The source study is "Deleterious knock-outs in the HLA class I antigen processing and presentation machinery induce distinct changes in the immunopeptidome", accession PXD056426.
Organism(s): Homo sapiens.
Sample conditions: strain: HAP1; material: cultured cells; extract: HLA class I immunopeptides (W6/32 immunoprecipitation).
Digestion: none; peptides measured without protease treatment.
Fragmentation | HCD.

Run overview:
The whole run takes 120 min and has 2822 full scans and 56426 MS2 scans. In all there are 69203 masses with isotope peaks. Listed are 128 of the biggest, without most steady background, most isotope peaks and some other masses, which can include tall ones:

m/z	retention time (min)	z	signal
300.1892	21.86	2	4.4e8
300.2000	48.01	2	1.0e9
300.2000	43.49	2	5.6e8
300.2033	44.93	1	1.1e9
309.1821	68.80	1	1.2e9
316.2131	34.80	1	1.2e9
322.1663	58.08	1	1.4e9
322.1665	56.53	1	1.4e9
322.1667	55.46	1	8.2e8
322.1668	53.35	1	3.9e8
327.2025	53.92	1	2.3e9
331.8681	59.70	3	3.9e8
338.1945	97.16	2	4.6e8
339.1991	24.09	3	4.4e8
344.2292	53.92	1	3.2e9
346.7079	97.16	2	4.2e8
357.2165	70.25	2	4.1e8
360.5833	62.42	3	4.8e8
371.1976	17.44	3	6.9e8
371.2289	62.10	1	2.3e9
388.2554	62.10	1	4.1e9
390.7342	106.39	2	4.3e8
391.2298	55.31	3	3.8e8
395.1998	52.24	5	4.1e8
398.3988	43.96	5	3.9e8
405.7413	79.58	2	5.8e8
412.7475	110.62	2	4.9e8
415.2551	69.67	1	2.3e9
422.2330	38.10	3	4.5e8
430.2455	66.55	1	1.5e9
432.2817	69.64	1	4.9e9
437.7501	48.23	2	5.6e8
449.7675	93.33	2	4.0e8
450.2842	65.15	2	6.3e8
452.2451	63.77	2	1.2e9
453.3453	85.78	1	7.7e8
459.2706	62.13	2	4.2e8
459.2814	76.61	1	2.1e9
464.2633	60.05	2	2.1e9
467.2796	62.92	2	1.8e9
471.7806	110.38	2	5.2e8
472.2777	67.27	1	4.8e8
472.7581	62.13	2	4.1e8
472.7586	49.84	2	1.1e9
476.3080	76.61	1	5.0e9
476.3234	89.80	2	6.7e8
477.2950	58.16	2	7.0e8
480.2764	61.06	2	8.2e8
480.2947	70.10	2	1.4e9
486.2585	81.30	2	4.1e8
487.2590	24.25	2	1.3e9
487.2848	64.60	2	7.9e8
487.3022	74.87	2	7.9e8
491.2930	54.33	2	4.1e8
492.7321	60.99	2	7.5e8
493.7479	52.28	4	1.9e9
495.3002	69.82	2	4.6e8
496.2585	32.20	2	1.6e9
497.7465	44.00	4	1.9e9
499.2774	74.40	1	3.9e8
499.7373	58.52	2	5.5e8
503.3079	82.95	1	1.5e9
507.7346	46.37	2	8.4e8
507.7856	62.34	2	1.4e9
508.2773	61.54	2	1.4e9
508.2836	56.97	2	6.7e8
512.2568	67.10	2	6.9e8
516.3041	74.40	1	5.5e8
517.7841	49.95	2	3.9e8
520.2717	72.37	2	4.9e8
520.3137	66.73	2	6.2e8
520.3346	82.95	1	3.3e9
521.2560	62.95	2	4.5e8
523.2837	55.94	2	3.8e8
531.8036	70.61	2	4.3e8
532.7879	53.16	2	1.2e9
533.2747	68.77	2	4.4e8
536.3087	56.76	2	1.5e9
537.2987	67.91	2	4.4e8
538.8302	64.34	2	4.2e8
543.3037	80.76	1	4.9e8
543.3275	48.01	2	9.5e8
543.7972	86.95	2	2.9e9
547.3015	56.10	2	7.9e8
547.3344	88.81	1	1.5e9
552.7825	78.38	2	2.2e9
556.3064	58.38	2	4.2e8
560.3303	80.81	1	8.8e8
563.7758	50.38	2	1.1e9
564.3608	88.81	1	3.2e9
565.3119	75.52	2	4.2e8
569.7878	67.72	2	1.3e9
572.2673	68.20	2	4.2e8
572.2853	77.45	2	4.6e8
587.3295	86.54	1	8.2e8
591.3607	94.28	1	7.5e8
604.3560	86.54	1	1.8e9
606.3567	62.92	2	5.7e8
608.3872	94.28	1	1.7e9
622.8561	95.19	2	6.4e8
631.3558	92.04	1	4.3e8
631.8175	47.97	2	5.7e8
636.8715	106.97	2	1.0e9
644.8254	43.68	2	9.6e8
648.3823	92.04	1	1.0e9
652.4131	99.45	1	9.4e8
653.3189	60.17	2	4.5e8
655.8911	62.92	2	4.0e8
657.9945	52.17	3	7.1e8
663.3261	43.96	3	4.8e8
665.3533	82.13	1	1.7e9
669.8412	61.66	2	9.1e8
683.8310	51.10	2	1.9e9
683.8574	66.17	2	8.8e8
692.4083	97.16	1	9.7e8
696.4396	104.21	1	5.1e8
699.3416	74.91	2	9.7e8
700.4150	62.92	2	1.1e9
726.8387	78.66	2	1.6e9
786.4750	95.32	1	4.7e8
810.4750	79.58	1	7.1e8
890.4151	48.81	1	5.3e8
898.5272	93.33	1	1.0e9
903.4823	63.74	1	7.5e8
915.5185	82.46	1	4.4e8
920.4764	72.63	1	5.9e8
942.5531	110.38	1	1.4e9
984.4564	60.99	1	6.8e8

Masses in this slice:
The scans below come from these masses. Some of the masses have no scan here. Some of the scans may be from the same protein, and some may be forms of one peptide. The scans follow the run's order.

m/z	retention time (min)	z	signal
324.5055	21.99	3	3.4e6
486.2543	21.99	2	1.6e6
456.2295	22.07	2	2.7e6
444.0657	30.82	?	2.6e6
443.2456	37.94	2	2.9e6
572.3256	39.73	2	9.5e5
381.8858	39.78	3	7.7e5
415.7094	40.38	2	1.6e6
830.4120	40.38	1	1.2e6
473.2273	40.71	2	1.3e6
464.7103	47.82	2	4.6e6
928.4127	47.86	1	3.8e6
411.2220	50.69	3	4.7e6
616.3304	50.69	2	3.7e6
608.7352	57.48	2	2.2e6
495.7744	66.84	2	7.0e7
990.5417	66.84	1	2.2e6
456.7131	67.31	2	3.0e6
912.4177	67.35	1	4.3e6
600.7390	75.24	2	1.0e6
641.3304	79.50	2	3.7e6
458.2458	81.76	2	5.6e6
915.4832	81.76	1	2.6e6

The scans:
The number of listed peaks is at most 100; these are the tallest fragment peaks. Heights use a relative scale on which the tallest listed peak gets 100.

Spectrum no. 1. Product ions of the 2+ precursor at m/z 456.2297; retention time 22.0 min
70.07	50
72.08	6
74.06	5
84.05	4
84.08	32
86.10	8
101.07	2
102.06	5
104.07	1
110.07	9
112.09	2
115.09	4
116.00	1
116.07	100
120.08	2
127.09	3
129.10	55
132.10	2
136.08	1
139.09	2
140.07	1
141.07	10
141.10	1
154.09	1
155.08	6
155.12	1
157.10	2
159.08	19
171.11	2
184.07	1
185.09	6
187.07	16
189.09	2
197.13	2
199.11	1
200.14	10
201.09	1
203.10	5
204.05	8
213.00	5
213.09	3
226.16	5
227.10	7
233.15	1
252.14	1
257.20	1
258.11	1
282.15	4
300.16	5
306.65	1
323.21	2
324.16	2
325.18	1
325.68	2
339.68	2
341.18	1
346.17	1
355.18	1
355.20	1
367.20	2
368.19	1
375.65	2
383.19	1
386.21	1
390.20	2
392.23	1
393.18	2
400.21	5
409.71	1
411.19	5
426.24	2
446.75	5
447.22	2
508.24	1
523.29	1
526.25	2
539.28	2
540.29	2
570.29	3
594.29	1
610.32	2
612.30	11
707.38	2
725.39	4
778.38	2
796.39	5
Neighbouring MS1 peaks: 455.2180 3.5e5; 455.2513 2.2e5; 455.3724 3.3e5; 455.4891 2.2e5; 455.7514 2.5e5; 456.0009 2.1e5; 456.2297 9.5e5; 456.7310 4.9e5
Annotated peaks: 116.07 y1 +P | 203.10 y2 +S | 300.16 y3 +P | 526.25 y5 +PE | 725.39 y7 +AK | 187.07 b2 +GE | 258.11 b3 +A | 386.21 b4 +K | 612.30 b6 +PE | 306.65 b6 2+ | 355.18 b7 2+ +P | 796.39 b8 +S | 185.09 y2-H2O | 282.15 y3-H2O | 411.19 y4-H2O | 508.24 y5-H2O | 707.38 y7-H2O | 368.19 b4-H2O | 594.29 b6-H2O | 346.17 b7-H2O 2+ | 778.38 b8-H2O | 159.08 a2 | 447.22 parent-H2O 2+ | 199.11 internal PE-CO | 200.14 internal AK | 201.09 internal EA | 226.16 internal KP | 227.10 internal PE | 324.16 internal PEP | 355.20 internal KPE | 426.24 internal EAKP | 70.07 imm. P | 84.05 imm. E-H2O | 84.08 imm. K-NH3 | 102.06 imm. E
Best match: GEAKPEPSP (secure, 99%)

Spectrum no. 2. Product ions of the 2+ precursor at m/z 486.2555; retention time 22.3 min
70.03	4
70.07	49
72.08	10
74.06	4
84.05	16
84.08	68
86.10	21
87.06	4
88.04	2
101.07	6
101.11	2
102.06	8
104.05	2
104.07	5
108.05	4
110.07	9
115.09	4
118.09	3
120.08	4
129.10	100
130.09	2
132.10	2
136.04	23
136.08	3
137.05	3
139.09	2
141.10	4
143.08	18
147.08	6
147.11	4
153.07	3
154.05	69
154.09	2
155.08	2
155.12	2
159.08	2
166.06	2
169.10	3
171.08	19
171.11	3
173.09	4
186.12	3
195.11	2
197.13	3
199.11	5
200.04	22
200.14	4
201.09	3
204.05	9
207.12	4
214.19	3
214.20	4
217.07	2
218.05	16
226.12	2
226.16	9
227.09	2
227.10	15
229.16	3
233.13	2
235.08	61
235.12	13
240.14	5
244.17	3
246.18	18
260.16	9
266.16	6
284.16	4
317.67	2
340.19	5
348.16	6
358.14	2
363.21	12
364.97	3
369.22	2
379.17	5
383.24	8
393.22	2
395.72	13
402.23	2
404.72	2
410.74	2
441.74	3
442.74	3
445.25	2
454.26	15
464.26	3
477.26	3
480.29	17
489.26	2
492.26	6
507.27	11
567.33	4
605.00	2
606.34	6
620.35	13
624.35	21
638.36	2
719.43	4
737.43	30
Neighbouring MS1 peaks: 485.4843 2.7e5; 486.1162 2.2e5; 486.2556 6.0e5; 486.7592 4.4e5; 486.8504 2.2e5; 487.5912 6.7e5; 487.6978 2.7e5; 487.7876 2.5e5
Annotated peaks: 118.09 y1 +V | 246.18 y2 +K | 383.24 y3 +H | 480.29 y4 +P | 567.33 y5 +S | 624.35 y6 +G | 737.43 y7 +L | 369.22 y7 2+ | 442.74 y8 2+ +M[Oxidation] | 235.08 b2 +SM[Oxidation] | 348.16 b3 +L | 229.16 y2-NH3 | 606.34 y6-H2O | 719.43 y7-H2O | 410.74 y8-CH4SO 2+ | 171.08 b2-CH4SO | 217.07 b2-H2O | 284.16 b3-CH4SO | 454.26 parent-CH4SO 2+ | 363.21 internal PHK | 379.17 internal GSPH | 70.07 imm. P | 72.08 imm. V | 84.08 imm. K-NH3 | 86.10 imm. L/I | 101.11 imm. K | 104.05 imm. M | 110.07 imm. H
Best match: SM[Oxidation]LGSPHKV (secure, 99%)

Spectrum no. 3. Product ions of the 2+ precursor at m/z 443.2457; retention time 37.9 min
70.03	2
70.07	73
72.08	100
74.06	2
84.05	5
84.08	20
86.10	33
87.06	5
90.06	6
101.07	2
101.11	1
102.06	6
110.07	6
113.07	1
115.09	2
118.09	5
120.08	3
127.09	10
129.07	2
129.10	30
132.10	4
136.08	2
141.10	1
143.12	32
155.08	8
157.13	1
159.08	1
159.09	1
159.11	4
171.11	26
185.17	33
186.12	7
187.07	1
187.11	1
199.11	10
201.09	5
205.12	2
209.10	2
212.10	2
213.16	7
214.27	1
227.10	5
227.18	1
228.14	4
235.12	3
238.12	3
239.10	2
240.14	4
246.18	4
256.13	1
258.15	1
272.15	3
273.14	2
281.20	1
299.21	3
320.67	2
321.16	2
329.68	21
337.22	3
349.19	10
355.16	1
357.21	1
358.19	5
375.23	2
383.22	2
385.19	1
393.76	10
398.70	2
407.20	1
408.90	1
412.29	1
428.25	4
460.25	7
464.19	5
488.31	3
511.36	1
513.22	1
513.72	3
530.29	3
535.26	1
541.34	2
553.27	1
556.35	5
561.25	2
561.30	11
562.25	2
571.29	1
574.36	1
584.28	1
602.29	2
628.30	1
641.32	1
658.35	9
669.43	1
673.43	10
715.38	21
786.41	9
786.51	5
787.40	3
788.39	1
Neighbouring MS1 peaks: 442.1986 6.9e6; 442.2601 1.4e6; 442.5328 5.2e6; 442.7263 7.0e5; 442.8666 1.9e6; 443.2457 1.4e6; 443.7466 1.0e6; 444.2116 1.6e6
Annotated peaks: 132.10 y1 +L | 460.25 y4 +GRD | 561.30 y5 +T | 658.35 y6 +P | 329.68 y6 2+ | 715.38 y7 +G | 358.19 y7 2+ | 786.41 y8 +A | 171.11 b2 +VA | 228.14 b3 +G | 272.15 y5-H2O 2+ | 320.67 y6-H2O 2+ | 349.19 y7-H2O 2+ | 143.12 a2 | 101.07 internal AG-CO | 127.09 internal GP-CO | 129.07 internal AG | 155.08 internal GP | 159.08 internal TG | 199.11 internal PT | 238.12 internal GPT-H2O | 256.13 internal GPT | 70.07 imm. P | 72.08 imm. V | 74.06 imm. T | 86.10 imm. L/I
Best match: VAGPTGRDL (secure, 99%)

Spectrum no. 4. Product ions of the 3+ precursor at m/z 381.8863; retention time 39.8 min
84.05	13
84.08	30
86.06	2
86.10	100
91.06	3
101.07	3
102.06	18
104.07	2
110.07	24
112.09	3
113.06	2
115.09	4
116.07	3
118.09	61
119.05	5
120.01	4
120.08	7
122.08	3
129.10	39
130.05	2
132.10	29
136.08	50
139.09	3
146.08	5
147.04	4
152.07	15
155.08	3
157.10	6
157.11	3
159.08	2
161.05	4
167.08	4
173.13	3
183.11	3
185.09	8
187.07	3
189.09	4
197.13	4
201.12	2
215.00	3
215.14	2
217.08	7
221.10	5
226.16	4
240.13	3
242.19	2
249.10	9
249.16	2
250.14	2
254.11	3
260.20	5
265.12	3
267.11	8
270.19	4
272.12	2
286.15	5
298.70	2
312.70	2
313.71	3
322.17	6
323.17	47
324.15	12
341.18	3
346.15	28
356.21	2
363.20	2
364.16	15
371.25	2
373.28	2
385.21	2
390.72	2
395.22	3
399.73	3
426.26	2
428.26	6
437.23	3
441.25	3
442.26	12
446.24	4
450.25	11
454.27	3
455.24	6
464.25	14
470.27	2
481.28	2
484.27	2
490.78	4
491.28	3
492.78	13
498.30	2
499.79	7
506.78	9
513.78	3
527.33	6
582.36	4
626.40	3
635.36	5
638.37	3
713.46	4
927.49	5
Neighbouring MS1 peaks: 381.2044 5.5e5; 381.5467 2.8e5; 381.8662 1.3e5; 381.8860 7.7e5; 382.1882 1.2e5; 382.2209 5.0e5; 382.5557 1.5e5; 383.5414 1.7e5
Annotated peaks: 118.09 y1 +V | 286.15 b2 +RE | 527.33 b4 +KL | 312.70 b5 2+ +P | 356.21 b6 2+ +S | 399.73 b7 2+ +S | 927.49 b8 +E | 464.25 b8 2+ | 513.78 b9 2+ +V | 390.72 b7-H2O 2+ | 455.24 b8-H2O 2+ | 254.11 internal PSS-H2O | 272.12 internal PSS | 385.21 internal LPSS | 84.05 imm. E-H2O | 84.08 imm. K-NH3 | 86.10 imm. L/I | 102.06 imm. E | 112.09 imm. R-NH3
Best match: REKLPSSEVV (secure, 99%)

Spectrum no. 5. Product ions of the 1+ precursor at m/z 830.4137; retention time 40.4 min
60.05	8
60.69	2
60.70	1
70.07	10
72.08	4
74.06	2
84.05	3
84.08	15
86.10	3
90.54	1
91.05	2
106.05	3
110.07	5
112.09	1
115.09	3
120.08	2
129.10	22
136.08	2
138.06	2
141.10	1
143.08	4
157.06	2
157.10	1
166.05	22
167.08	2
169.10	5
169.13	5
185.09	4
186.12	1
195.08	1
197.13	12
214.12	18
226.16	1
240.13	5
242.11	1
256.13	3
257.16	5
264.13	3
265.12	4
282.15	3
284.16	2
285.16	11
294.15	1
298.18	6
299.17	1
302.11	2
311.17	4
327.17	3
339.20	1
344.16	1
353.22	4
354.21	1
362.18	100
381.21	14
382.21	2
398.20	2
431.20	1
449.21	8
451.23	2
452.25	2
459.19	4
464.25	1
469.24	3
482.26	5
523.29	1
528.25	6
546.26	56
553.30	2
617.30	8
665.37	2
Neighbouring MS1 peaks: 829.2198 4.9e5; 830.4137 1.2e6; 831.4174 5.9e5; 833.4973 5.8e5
Annotated peaks: 166.05 y1 +M[Oxidation] | 265.12 y2 +V | 362.18 y3 +P | 449.21 y4 +S | 546.26 y5 +P | 617.30 y6 +A | 143.08 b2 +AA | 214.12 b3 +A | 285.16 b4 +A | 382.21 b5 +P | 469.24 b6 +S | 665.37 b8 +PV | 298.18 y3-CH4SO | 344.16 y3-H2O | 431.20 y4-H2O | 482.26 y5-CH4SO | 528.25 y5-H2O | 553.30 y6-CH4SO | 451.23 b6-H2O | 115.09 a2 | 186.12 a3 | 257.16 a4 | 354.21 a5 | 141.10 internal AP-CO | 157.10 internal PS-CO | 167.08 internal PS-H2O | 169.10 internal AP | 169.13 internal PV-CO | 185.09 internal PS | 197.13 internal PV | 240.13 internal AAP | 256.13 internal APS | 264.13 internal PSP-H2O | 282.15 internal PSP | 284.16 internal SPV | 311.17 internal AAAP | 327.17 internal AAPS | 381.21 internal PSPV | 60.05 imm. S | 70.07 imm. P | 72.08 imm. V
Best match: AAAAPSPVM[Oxidation] (secure, 98%)

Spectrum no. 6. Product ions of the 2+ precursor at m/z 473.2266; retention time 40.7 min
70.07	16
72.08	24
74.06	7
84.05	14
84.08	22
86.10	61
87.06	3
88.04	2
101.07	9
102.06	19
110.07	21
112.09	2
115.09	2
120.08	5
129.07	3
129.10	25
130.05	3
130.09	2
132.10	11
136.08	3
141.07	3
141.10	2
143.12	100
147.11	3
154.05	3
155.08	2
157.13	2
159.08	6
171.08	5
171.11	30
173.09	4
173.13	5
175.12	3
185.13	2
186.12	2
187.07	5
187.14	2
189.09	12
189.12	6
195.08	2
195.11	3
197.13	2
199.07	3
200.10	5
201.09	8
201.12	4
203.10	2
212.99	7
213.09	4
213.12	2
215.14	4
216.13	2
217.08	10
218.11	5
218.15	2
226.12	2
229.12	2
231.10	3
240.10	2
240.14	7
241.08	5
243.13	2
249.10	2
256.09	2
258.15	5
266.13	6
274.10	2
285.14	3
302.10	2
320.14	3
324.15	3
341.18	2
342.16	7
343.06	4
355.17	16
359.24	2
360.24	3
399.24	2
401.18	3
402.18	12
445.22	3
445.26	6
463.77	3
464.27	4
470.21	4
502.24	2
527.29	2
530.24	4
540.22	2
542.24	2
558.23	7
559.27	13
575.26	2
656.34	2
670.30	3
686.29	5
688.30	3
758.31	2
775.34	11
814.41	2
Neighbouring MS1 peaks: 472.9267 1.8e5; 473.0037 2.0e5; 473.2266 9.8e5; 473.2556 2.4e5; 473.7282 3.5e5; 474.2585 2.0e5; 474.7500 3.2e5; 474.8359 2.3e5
Annotated peaks: 218.11 y2 +QA | 355.17 y3 +H | 502.24 y4 +F | 559.27 y5 +G | 688.30 y6 +E | 775.34 y7 +S | 171.11 b2 +GL | 258.15 b3 +S | 200.10 y2-H2O | 201.09 y2-NH3 | 542.24 y5-NH3 | 670.30 y6-H2O | 758.31 y7-NH3 | 240.14 b3-H2O | 143.12 a2 | 159.08 internal EG-CO | 173.13 internal LS-CO | 187.07 internal EG | 189.09 internal SE-CO | 199.07 internal SE-H2O | 201.12 internal LS | 217.08 internal SE | 256.09 internal SEG-H2O | 266.13 internal HQ | 274.10 internal SEG | 285.14 internal FH | 342.16 internal GFH | 470.21 internal GFHQ | 84.05 imm. E-H2O | 86.10 imm. L/I | 101.07 imm. Q | 102.06 imm. E | 110.07 imm. H | 120.08 imm. F
Best match: GLSEGFHQA (secure, 98%)

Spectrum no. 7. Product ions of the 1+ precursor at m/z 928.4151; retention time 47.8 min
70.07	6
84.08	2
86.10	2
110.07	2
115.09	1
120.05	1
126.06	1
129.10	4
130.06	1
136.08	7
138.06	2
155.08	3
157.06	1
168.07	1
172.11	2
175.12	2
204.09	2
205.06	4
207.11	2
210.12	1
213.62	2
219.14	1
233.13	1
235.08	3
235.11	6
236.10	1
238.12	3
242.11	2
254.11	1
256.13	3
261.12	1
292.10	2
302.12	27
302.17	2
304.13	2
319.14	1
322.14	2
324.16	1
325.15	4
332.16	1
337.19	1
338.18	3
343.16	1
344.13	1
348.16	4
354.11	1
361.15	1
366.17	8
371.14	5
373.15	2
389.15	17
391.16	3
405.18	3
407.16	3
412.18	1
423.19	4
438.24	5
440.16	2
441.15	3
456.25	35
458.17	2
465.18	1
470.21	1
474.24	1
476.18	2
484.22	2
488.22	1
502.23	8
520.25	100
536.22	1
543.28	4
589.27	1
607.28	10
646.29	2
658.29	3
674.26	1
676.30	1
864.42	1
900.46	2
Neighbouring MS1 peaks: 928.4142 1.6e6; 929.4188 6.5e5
Annotated peaks: 219.14 y2 +SL | 366.17 y3 +M[Oxidation] | 423.19 y4 +G | 520.25 y5 +P | 607.28 y6 +S | 235.11 b2 +YA | 322.14 b3 +S | 302.17 y3-CH4SO | 348.16 y3-H2O | 405.18 y4-H2O | 456.25 y5-CH4SO | 502.23 y5-H2O | 543.28 y6-CH4SO | 589.27 y6-H2O | 676.30 y7-H2O | 391.16 b4-H2O | 488.22 b5-H2O | 646.29 b7-CH4SO | 207.11 a2 | 864.42 parent-CH4SO | 155.08 internal PG | 205.06 internal GM[Oxidation] | 235.08 internal M[Oxidation]S | 242.11 internal SPG | 292.10 internal GM[Oxidation]S | 302.12 internal PGM[Oxidation] | 343.16 internal ASSP | 389.15 internal SPGM[Oxidation] | 70.07 imm. P | 86.10 imm. L/I | 136.08 imm. Y
Best match: YASSPGM[Oxidation]SL (secure, 99%)

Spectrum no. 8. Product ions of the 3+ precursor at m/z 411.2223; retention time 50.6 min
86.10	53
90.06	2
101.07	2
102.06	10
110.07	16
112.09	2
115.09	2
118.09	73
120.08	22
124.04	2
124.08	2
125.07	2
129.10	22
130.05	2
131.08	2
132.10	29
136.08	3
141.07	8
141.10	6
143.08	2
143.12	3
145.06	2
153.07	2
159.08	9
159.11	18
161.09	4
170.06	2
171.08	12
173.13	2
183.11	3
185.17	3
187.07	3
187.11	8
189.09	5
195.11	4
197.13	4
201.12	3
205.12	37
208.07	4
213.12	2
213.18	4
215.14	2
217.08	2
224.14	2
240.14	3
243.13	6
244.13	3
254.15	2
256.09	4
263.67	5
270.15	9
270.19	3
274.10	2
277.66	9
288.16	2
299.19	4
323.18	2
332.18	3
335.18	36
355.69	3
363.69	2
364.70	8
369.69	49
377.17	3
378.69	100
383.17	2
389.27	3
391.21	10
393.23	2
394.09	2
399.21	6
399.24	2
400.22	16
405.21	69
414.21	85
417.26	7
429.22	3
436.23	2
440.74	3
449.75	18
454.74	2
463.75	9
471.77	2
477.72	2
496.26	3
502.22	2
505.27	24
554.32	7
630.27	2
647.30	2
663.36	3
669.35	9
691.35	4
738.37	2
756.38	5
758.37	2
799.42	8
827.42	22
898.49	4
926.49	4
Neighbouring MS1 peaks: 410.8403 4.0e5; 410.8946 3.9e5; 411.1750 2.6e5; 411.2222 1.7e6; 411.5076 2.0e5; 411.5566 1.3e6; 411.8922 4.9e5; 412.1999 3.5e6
Annotated peaks: 118.09 y1 +V | 205.12 y2 +S | 270.19 b2 +RL | 417.26 b3 +F | 554.32 b4 +H | 277.66 b4 2+ | 669.35 b5 +D | 335.18 b5 2+ | 756.38 b6 +S | 378.69 b6 2+ | 827.42 b7 +A | 414.21 b7 2+ | 926.49 b8 +V | 463.75 b8 2+ | 187.11 y2-H2O | 288.16 y3-H2O | 738.37 b6-H2O | 369.69 b6-H2O 2+ | 454.74 b8-H2O 2+ | 505.27 b9-H2O 2+ | 389.27 a3 | 799.42 a7 | 898.49 a8 | 131.08 internal SA-CO | 141.07 internal SA-H2O | 159.08 internal SA | 161.09 internal TS-CO | 171.08 internal TS-H2O | 173.13 internal VT-CO | 183.11 internal VT-H2O | 189.09 internal TS | 201.12 internal VT | 256.09 internal DSA-H2O | 274.10 internal DSA | 86.10 imm. L/I | 110.07 imm. H | 112.09 imm. R-NH3 | 120.08 imm. F
Best match: RLFHDSAVTSV (secure, 99%)

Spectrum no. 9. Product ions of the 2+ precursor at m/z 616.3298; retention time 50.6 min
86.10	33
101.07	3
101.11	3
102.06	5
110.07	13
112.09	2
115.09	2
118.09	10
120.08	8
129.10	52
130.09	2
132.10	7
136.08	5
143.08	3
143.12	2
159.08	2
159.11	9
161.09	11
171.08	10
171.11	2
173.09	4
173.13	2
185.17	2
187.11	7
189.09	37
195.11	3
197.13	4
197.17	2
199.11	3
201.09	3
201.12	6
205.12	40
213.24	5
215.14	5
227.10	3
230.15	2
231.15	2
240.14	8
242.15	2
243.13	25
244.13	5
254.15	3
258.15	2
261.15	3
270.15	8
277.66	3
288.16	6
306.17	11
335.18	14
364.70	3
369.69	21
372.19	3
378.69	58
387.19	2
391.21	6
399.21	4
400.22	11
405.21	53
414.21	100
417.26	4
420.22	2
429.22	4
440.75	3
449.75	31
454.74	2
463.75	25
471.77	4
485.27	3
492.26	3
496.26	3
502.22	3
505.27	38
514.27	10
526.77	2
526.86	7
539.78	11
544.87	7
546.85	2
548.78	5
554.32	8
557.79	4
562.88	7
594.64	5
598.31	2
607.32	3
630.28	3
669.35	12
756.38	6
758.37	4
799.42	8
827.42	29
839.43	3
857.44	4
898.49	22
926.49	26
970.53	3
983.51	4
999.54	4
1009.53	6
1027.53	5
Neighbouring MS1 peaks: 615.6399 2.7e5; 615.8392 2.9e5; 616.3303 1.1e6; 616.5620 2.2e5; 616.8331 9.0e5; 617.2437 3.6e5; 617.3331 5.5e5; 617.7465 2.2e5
The same neutral mass as scan 8, in a different charge state and at about the same time. The peaks in common include scan 8's b6, b6 2+, b7, b7 2+, b8, b8 2+, y1 and y2.
Annotated peaks: 118.09 y1 +V | 205.12 y2 +S | 306.17 y3 +T | 417.26 b3 +RLF | 554.32 b4 +H | 669.35 b5 +D | 335.18 b5 2+ | 756.38 b6 +S | 378.69 b6 2+ | 827.42 b7 +A | 414.21 b7 2+ | 926.49 b8 +V | 463.75 b8 2+ | 1027.53 b9 +T | 514.27 b9 2+ | 557.79 b10 2+ +S | 187.11 y2-H2O | 288.16 y3-H2O | 369.69 b6-H2O 2+ | 405.21 b7-H2O 2+ | 454.74 b8-H2O 2+ | 1009.53 b9-H2O | 505.27 b9-H2O 2+ | 548.78 b10-H2O 2+ | 799.42 a7 | 898.49 a8 | 999.54 a9 | 607.32 parent-H2O 2+ | 143.12 internal AV-CO | 159.08 internal SA | 161.09 internal TS-CO | 171.08 internal TS-H2O | 171.11 internal AV | 173.13 internal VT-CO | 189.09 internal TS | 201.12 internal VT | 240.14 internal SAV-H2O | 258.15 internal SAV | 86.10 imm. L/I | 110.07 imm. H | 112.09 imm. R-NH3 | 120.08 imm. F
Best match: RLFHDSAVTSV (secure, 99%)

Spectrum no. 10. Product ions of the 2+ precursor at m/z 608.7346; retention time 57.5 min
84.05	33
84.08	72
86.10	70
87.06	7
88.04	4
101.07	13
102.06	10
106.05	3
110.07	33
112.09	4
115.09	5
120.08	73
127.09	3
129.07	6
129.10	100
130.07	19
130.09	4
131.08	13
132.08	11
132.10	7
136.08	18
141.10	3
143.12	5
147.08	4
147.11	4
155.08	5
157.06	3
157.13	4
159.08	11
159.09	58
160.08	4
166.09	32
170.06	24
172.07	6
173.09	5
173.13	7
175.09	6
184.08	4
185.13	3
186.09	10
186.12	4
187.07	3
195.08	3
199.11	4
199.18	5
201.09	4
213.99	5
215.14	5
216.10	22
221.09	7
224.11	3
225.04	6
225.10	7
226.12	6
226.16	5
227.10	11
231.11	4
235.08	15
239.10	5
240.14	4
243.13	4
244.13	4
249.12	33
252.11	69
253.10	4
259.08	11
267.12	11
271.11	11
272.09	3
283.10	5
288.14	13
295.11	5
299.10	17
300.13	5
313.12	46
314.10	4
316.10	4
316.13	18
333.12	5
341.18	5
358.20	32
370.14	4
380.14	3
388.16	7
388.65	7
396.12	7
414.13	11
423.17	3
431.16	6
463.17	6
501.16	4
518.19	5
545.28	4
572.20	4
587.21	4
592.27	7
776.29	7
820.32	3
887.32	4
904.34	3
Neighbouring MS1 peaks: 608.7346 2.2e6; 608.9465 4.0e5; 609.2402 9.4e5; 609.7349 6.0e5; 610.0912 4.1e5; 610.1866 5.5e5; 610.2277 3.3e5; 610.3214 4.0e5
Annotated peaks: 166.09 y1 +F | 313.12 y2 +M[Oxidation] | 316.13 b2 +WE | 431.16 b3 +D | 518.19 b4 +S | 776.29 b7 +SNG | 904.34 b8 +Q | 249.12 y2-CH4SO | 295.11 y2-H2O | 423.17 y3-H2O | 587.21 b5-H2O | 887.32 b8-NH3 | 288.14 a2 | 300.13 internal NGQ | 333.12 internal GQM[Oxidation] | 84.05 imm. E-H2O | 87.06 imm. N | 88.04 imm. D | 101.07 imm. Q | 102.06 imm. E | 120.08 imm. F | 159.09 imm. W
Best match: WEDSSNGQM[Oxidation]F (secure, 99%)

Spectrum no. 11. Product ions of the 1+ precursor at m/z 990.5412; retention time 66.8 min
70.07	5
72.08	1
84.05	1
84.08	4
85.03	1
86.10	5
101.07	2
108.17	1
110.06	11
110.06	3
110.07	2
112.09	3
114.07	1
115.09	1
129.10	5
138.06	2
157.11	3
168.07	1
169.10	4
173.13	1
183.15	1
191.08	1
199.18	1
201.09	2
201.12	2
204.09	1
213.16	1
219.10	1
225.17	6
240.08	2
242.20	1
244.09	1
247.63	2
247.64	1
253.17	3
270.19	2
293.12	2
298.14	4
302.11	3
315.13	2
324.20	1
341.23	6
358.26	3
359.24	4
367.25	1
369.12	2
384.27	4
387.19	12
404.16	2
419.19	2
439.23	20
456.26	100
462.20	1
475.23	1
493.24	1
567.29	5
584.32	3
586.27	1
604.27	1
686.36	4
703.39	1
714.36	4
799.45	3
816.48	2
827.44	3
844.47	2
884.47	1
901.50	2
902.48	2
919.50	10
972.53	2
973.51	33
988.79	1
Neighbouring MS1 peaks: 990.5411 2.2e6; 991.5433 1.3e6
Annotated peaks: 270.19 b2 +RI | 341.23 b3 +A | 456.26 b4 +D | 584.32 b5 +Q | 844.47 b7 +FL | 901.50 b8 +G | 439.23 b4-NH3 | 567.29 b5-NH3 | 714.36 b6-NH3 | 827.44 b7-NH3 | 884.47 b8-NH3 | 242.20 a2 | 816.48 a7 | 972.53 parent-H2O | 973.51 parent-NH3 | 244.09 internal DQ | 315.13 internal ADQ | 462.20 internal ADQF | 84.05 imm. Q-NH3 | 86.10 imm. L/I | 101.07 imm. Q | 112.09 imm. R-NH3
Best match: RIADQFLGA (secure, 99%)

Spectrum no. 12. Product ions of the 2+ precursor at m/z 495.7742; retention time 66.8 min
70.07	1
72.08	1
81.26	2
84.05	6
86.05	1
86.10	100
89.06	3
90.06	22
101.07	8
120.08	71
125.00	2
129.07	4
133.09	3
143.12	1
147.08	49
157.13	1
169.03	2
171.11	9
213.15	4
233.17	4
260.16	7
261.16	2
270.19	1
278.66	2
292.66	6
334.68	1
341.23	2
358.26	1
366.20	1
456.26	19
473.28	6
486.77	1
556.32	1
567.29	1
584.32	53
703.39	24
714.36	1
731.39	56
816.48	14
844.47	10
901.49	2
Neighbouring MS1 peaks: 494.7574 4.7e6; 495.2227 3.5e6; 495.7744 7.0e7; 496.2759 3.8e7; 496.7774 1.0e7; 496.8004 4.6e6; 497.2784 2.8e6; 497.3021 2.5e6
Same neutral mass as scan 11, in a different charge state and at about the same time. The peaks in common include that scan's b2, b3, b4, b5, b7 and b8.
Annotated peaks: 90.06 y1 +A | 147.08 y2 +G | 260.16 y3 +L | 270.19 b2 +RI | 341.23 b3 +A | 456.26 b4 +D | 584.32 b5 +Q | 292.66 b5 2+ | 731.39 b6 +F | 366.20 b6 2+ | 844.47 b7 +L | 901.49 b8 +G | 129.07 y2-H2O | 567.29 b5-NH3 | 714.36 b6-NH3 | 556.32 a5 | 703.39 a6 | 816.48 a7 | 486.77 parent-H2O 2+ | 143.12 internal LG-CO | 171.11 internal LG | 233.17 internal FL-CO | 261.16 internal FL | 84.05 imm. Q-NH3 | 86.10 imm. L/I | 101.07 imm. Q | 120.08 imm. F
Best match: RIADQFLGA (secure, 99%)

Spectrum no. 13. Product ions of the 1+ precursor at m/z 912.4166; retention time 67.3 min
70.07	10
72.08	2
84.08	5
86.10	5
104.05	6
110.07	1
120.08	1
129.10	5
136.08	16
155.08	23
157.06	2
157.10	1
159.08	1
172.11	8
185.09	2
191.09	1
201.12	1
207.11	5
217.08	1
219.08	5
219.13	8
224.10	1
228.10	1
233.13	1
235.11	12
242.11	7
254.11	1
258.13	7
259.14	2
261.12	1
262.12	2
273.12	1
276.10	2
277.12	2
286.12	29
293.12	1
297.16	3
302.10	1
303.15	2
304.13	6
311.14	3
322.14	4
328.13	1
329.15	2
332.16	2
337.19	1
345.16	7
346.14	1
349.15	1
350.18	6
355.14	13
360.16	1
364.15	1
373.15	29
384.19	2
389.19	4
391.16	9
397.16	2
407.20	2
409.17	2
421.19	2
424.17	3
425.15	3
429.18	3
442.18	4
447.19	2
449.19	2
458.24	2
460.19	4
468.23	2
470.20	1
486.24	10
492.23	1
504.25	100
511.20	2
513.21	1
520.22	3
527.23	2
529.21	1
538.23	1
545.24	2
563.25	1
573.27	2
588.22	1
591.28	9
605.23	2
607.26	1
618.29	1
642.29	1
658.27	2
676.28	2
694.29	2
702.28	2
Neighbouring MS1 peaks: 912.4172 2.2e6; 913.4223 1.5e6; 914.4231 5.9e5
Relative to scan 7, this peptide measures about 16.00 Da lighter. Recurring here: that scan's b2, b3 and y2. Shifted by that mass: that scan's y3 to 350.18, y4 to 407.20, y5 to 504.25, y6 to 591.28.
Annotated peaks: 219.13 y2 +SL | 350.18 y3 +M | 407.20 y4 +G | 504.25 y5 +P | 591.28 y6 +S | 235.11 b2 +YA | 322.14 b3 +S | 409.17 b4 +S | 563.25 b6 +PG | 694.29 b7 +M | 201.12 y2-H2O | 332.16 y3-H2O | 389.19 y4-H2O | 486.24 y5-H2O | 573.27 y6-H2O | 391.16 b4-H2O | 545.24 b6-H2O | 676.28 b7-H2O | 207.11 a2 | 155.08 internal PG | 157.10 internal SP-CO | 159.08 internal AS | 185.09 internal SP | 191.09 internal MS-CO | 219.08 internal MS | 224.10 internal SPG-H2O | 242.11 internal SPG | 276.10 internal GMS | 286.12 internal PGM | 329.15 internal SSPG | 373.15 internal SPGM | 70.07 imm. P | 86.10 imm. L/I | 104.05 imm. M | 136.08 imm. Y
Best match: YASSPGMSL (secure, 99%)

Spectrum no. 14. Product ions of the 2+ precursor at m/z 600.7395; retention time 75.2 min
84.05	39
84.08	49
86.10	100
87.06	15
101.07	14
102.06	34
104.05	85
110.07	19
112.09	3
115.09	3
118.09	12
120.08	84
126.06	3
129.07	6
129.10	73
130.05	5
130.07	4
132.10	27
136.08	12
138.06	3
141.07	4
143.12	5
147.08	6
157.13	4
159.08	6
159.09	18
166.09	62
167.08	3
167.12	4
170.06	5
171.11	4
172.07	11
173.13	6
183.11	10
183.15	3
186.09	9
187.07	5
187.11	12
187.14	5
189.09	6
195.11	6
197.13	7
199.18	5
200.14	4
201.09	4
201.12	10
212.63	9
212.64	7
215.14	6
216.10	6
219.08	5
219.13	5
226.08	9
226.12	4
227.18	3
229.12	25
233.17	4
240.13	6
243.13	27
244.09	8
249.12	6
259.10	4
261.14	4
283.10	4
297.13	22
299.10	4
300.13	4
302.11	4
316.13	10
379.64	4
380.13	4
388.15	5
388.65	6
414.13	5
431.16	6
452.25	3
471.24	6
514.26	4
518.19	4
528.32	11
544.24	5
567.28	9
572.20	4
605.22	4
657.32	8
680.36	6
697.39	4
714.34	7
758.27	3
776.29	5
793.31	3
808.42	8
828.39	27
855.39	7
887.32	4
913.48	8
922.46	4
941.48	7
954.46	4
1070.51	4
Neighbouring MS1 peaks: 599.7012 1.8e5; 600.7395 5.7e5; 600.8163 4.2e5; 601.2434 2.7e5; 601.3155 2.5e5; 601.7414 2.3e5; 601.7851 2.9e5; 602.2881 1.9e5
Relative to scan 10, the neutral mass is about 15.99 Da lighter. Recurring here: scan 10's b2, b3, b4, b7 and y1. Moved by the same mass: that scan's y2 to 297.13.
Annotated peaks: 166.09 y1 +F | 297.13 y2 +M | 316.13 b2 +WE | 431.16 b3 +D | 518.19 b4 +S | 605.22 b5 +S | 776.29 b7 +NG | 758.27 b7-H2O | 887.32 b8-NH3 | 259.10 internal SNG | 300.13 internal NGQ | 84.05 imm. E-H2O | 87.06 imm. N | 101.07 imm. Q | 102.06 imm. E | 104.05 imm. M | 120.08 imm. F | 159.09 imm. W
Best match: WEDSSNGQMF (secure, 99%)

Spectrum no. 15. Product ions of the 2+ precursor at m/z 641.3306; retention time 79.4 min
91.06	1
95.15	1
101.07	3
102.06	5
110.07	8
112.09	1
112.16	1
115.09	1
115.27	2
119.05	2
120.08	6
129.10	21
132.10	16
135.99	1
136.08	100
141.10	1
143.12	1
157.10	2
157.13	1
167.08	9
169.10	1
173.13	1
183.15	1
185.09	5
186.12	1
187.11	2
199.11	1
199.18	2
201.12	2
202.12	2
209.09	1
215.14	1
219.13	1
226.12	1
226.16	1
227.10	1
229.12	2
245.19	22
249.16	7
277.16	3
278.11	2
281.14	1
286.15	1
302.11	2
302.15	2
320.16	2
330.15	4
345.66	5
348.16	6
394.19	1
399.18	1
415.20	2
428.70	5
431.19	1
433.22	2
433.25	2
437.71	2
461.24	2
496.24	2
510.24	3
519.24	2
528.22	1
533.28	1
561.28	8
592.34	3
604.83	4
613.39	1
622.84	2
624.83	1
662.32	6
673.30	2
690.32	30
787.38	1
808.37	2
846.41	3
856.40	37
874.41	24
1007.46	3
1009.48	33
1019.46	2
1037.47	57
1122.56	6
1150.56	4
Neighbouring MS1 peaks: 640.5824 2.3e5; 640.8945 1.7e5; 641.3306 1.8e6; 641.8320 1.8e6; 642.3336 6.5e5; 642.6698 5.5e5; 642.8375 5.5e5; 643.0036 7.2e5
Annotated peaks: 132.10 y1 +L | 245.19 y2 +I | 592.34 y5 +PSY | 286.15 b2 +RE | 433.22 b3 +F | 561.28 b4 +Q | 690.32 b5 +E | 345.66 b5 2+ | 787.38 b6 +P | 394.19 b6 2+ | 874.41 b7 +S | 437.71 b7 2+ | 1037.47 b8 +Y | 519.24 b8 2+ | 1150.56 b9 +I | 673.30 b5-NH3 | 856.40 b7-H2O | 428.70 b7-H2O 2+ | 1019.46 b8-H2O | 510.24 b8-H2O 2+ | 533.28 a4 | 662.32 a5 | 846.41 a7 | 1009.48 a8 | 1122.56 a9 | 157.10 internal PS-CO | 167.08 internal PS-H2O | 185.09 internal PS | 199.11 internal EP-CO | 209.09 internal EP-H2O | 227.10 internal EP | 249.16 internal YI-CO | 277.16 internal YI | 330.15 internal PSY-H2O | 348.16 internal PSY | 461.24 internal PSYI | 101.07 imm. Q | 102.06 imm. E | 112.09 imm. R-NH3 | 120.08 imm. F | 136.08 imm. Y
Best match: REFQEPSYIL (secure, 99%)

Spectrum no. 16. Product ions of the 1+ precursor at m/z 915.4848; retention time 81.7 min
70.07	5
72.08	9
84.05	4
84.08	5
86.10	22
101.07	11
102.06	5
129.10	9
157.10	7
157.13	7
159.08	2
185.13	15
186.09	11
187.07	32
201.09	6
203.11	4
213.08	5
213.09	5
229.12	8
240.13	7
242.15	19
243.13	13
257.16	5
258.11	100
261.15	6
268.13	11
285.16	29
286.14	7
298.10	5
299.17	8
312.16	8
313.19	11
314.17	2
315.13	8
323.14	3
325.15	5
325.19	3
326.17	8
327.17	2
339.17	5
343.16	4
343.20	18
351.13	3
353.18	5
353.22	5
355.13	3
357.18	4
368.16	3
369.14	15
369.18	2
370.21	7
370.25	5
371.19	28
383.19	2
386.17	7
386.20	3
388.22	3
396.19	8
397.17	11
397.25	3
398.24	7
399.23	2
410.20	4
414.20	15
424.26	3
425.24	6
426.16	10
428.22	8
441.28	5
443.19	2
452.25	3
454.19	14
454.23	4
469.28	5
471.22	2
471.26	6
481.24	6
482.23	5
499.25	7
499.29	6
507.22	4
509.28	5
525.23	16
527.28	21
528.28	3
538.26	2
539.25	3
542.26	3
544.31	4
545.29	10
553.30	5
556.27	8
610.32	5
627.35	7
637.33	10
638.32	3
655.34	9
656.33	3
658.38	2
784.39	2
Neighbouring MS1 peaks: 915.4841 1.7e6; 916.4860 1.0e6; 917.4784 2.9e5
Annotated peaks: 261.15 y2 +EL | 545.29 y5 +QGV | 658.38 y6 +L | 187.07 b2 +GE | 258.11 b3 +A | 371.19 b4 +L | 499.25 b5 +Q | 556.27 b6 +G | 655.34 b7 +V | 784.39 b8 +E | 243.13 y2-H2O | 399.23 y4-H2O | 527.28 y5-H2O | 353.18 b4-H2O | 481.24 b5-H2O | 482.23 b5-NH3 | 538.26 b6-H2O | 539.25 b6-NH3 | 637.33 b7-H2O | 638.32 b7-NH3 | 159.08 a2 | 343.20 a4 | 471.26 a5 | 528.28 a6 | 627.35 a7 | 268.13 internal GVE-H2O | 285.16 internal QGV | 286.14 internal GVE | 299.17 internal LQG | 313.19 internal ALQ | 314.17 internal EAL | 370.21 internal ALQG | 398.24 internal LQGV | 414.20 internal QGVE | 72.08 imm. V | 84.05 imm. E-H2O | 86.10 imm. L/I | 101.07 imm. Q | 102.06 imm. E
Best match: GEALQGVEL (secure, 99%)

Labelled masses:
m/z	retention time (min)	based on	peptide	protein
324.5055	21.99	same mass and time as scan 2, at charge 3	SM[Oxidation]LGSPHKV	PHAF1
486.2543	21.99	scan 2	SM[Oxidation]LGSPHKV	PHAF1
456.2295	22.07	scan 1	GEAKPEPSP	DNMT1
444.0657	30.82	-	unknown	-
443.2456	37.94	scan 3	VAGPTGRDL	SNAPIN
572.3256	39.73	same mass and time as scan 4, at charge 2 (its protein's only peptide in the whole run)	REKLPSSEVV	TIFA (rests on one peptide)
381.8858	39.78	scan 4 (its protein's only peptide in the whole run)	REKLPSSEVV	TIFA (rests on one peptide)
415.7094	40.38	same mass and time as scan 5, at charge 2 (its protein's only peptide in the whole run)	AAAAPSPVM[Oxidation]	SSBP4 (rests on one peptide)
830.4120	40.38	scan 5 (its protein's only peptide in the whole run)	AAAAPSPVM[Oxidation]	SSBP4 (rests on one peptide)
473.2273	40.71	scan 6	GLSEGFHQA	DNMT1
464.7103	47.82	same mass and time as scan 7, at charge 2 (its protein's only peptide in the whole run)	YASSPGM[Oxidation]SL	RUNDC1 (rests on one peptide)
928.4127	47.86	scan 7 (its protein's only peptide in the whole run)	YASSPGM[Oxidation]SL	RUNDC1 (rests on one peptide)
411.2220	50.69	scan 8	RLFHDSAVTSV	DCAF4 (or a close relative)
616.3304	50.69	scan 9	RLFHDSAVTSV	DCAF4 (or a close relative)
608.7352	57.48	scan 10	WEDSSNGQM[Oxidation]F	DNMT1
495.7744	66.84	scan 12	RIADQFLGA	KDM1A
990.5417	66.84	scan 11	RIADQFLGA	KDM1A
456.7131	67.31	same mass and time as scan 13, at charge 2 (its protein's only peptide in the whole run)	YASSPGMSL	RUNDC1 (rests on one peptide)
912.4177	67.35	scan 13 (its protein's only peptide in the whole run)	YASSPGMSL	RUNDC1 (rests on one peptide)
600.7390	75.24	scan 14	WEDSSNGQMF	DNMT1
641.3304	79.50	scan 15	REFQEPSYIL	NEXMIF
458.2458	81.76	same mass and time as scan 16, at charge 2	GEALQGVEL	TM9SF3
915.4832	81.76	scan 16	GEALQGVEL	TM9SF3

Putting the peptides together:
- Scans 1, 6, 10 and 14: 3 peptides of DNA (cytosine-5)-methyltransferase 1 (DNMT1, P26358). These scans cover residues 145-153, 783-792 and 1150-1158 of its 1616 residues.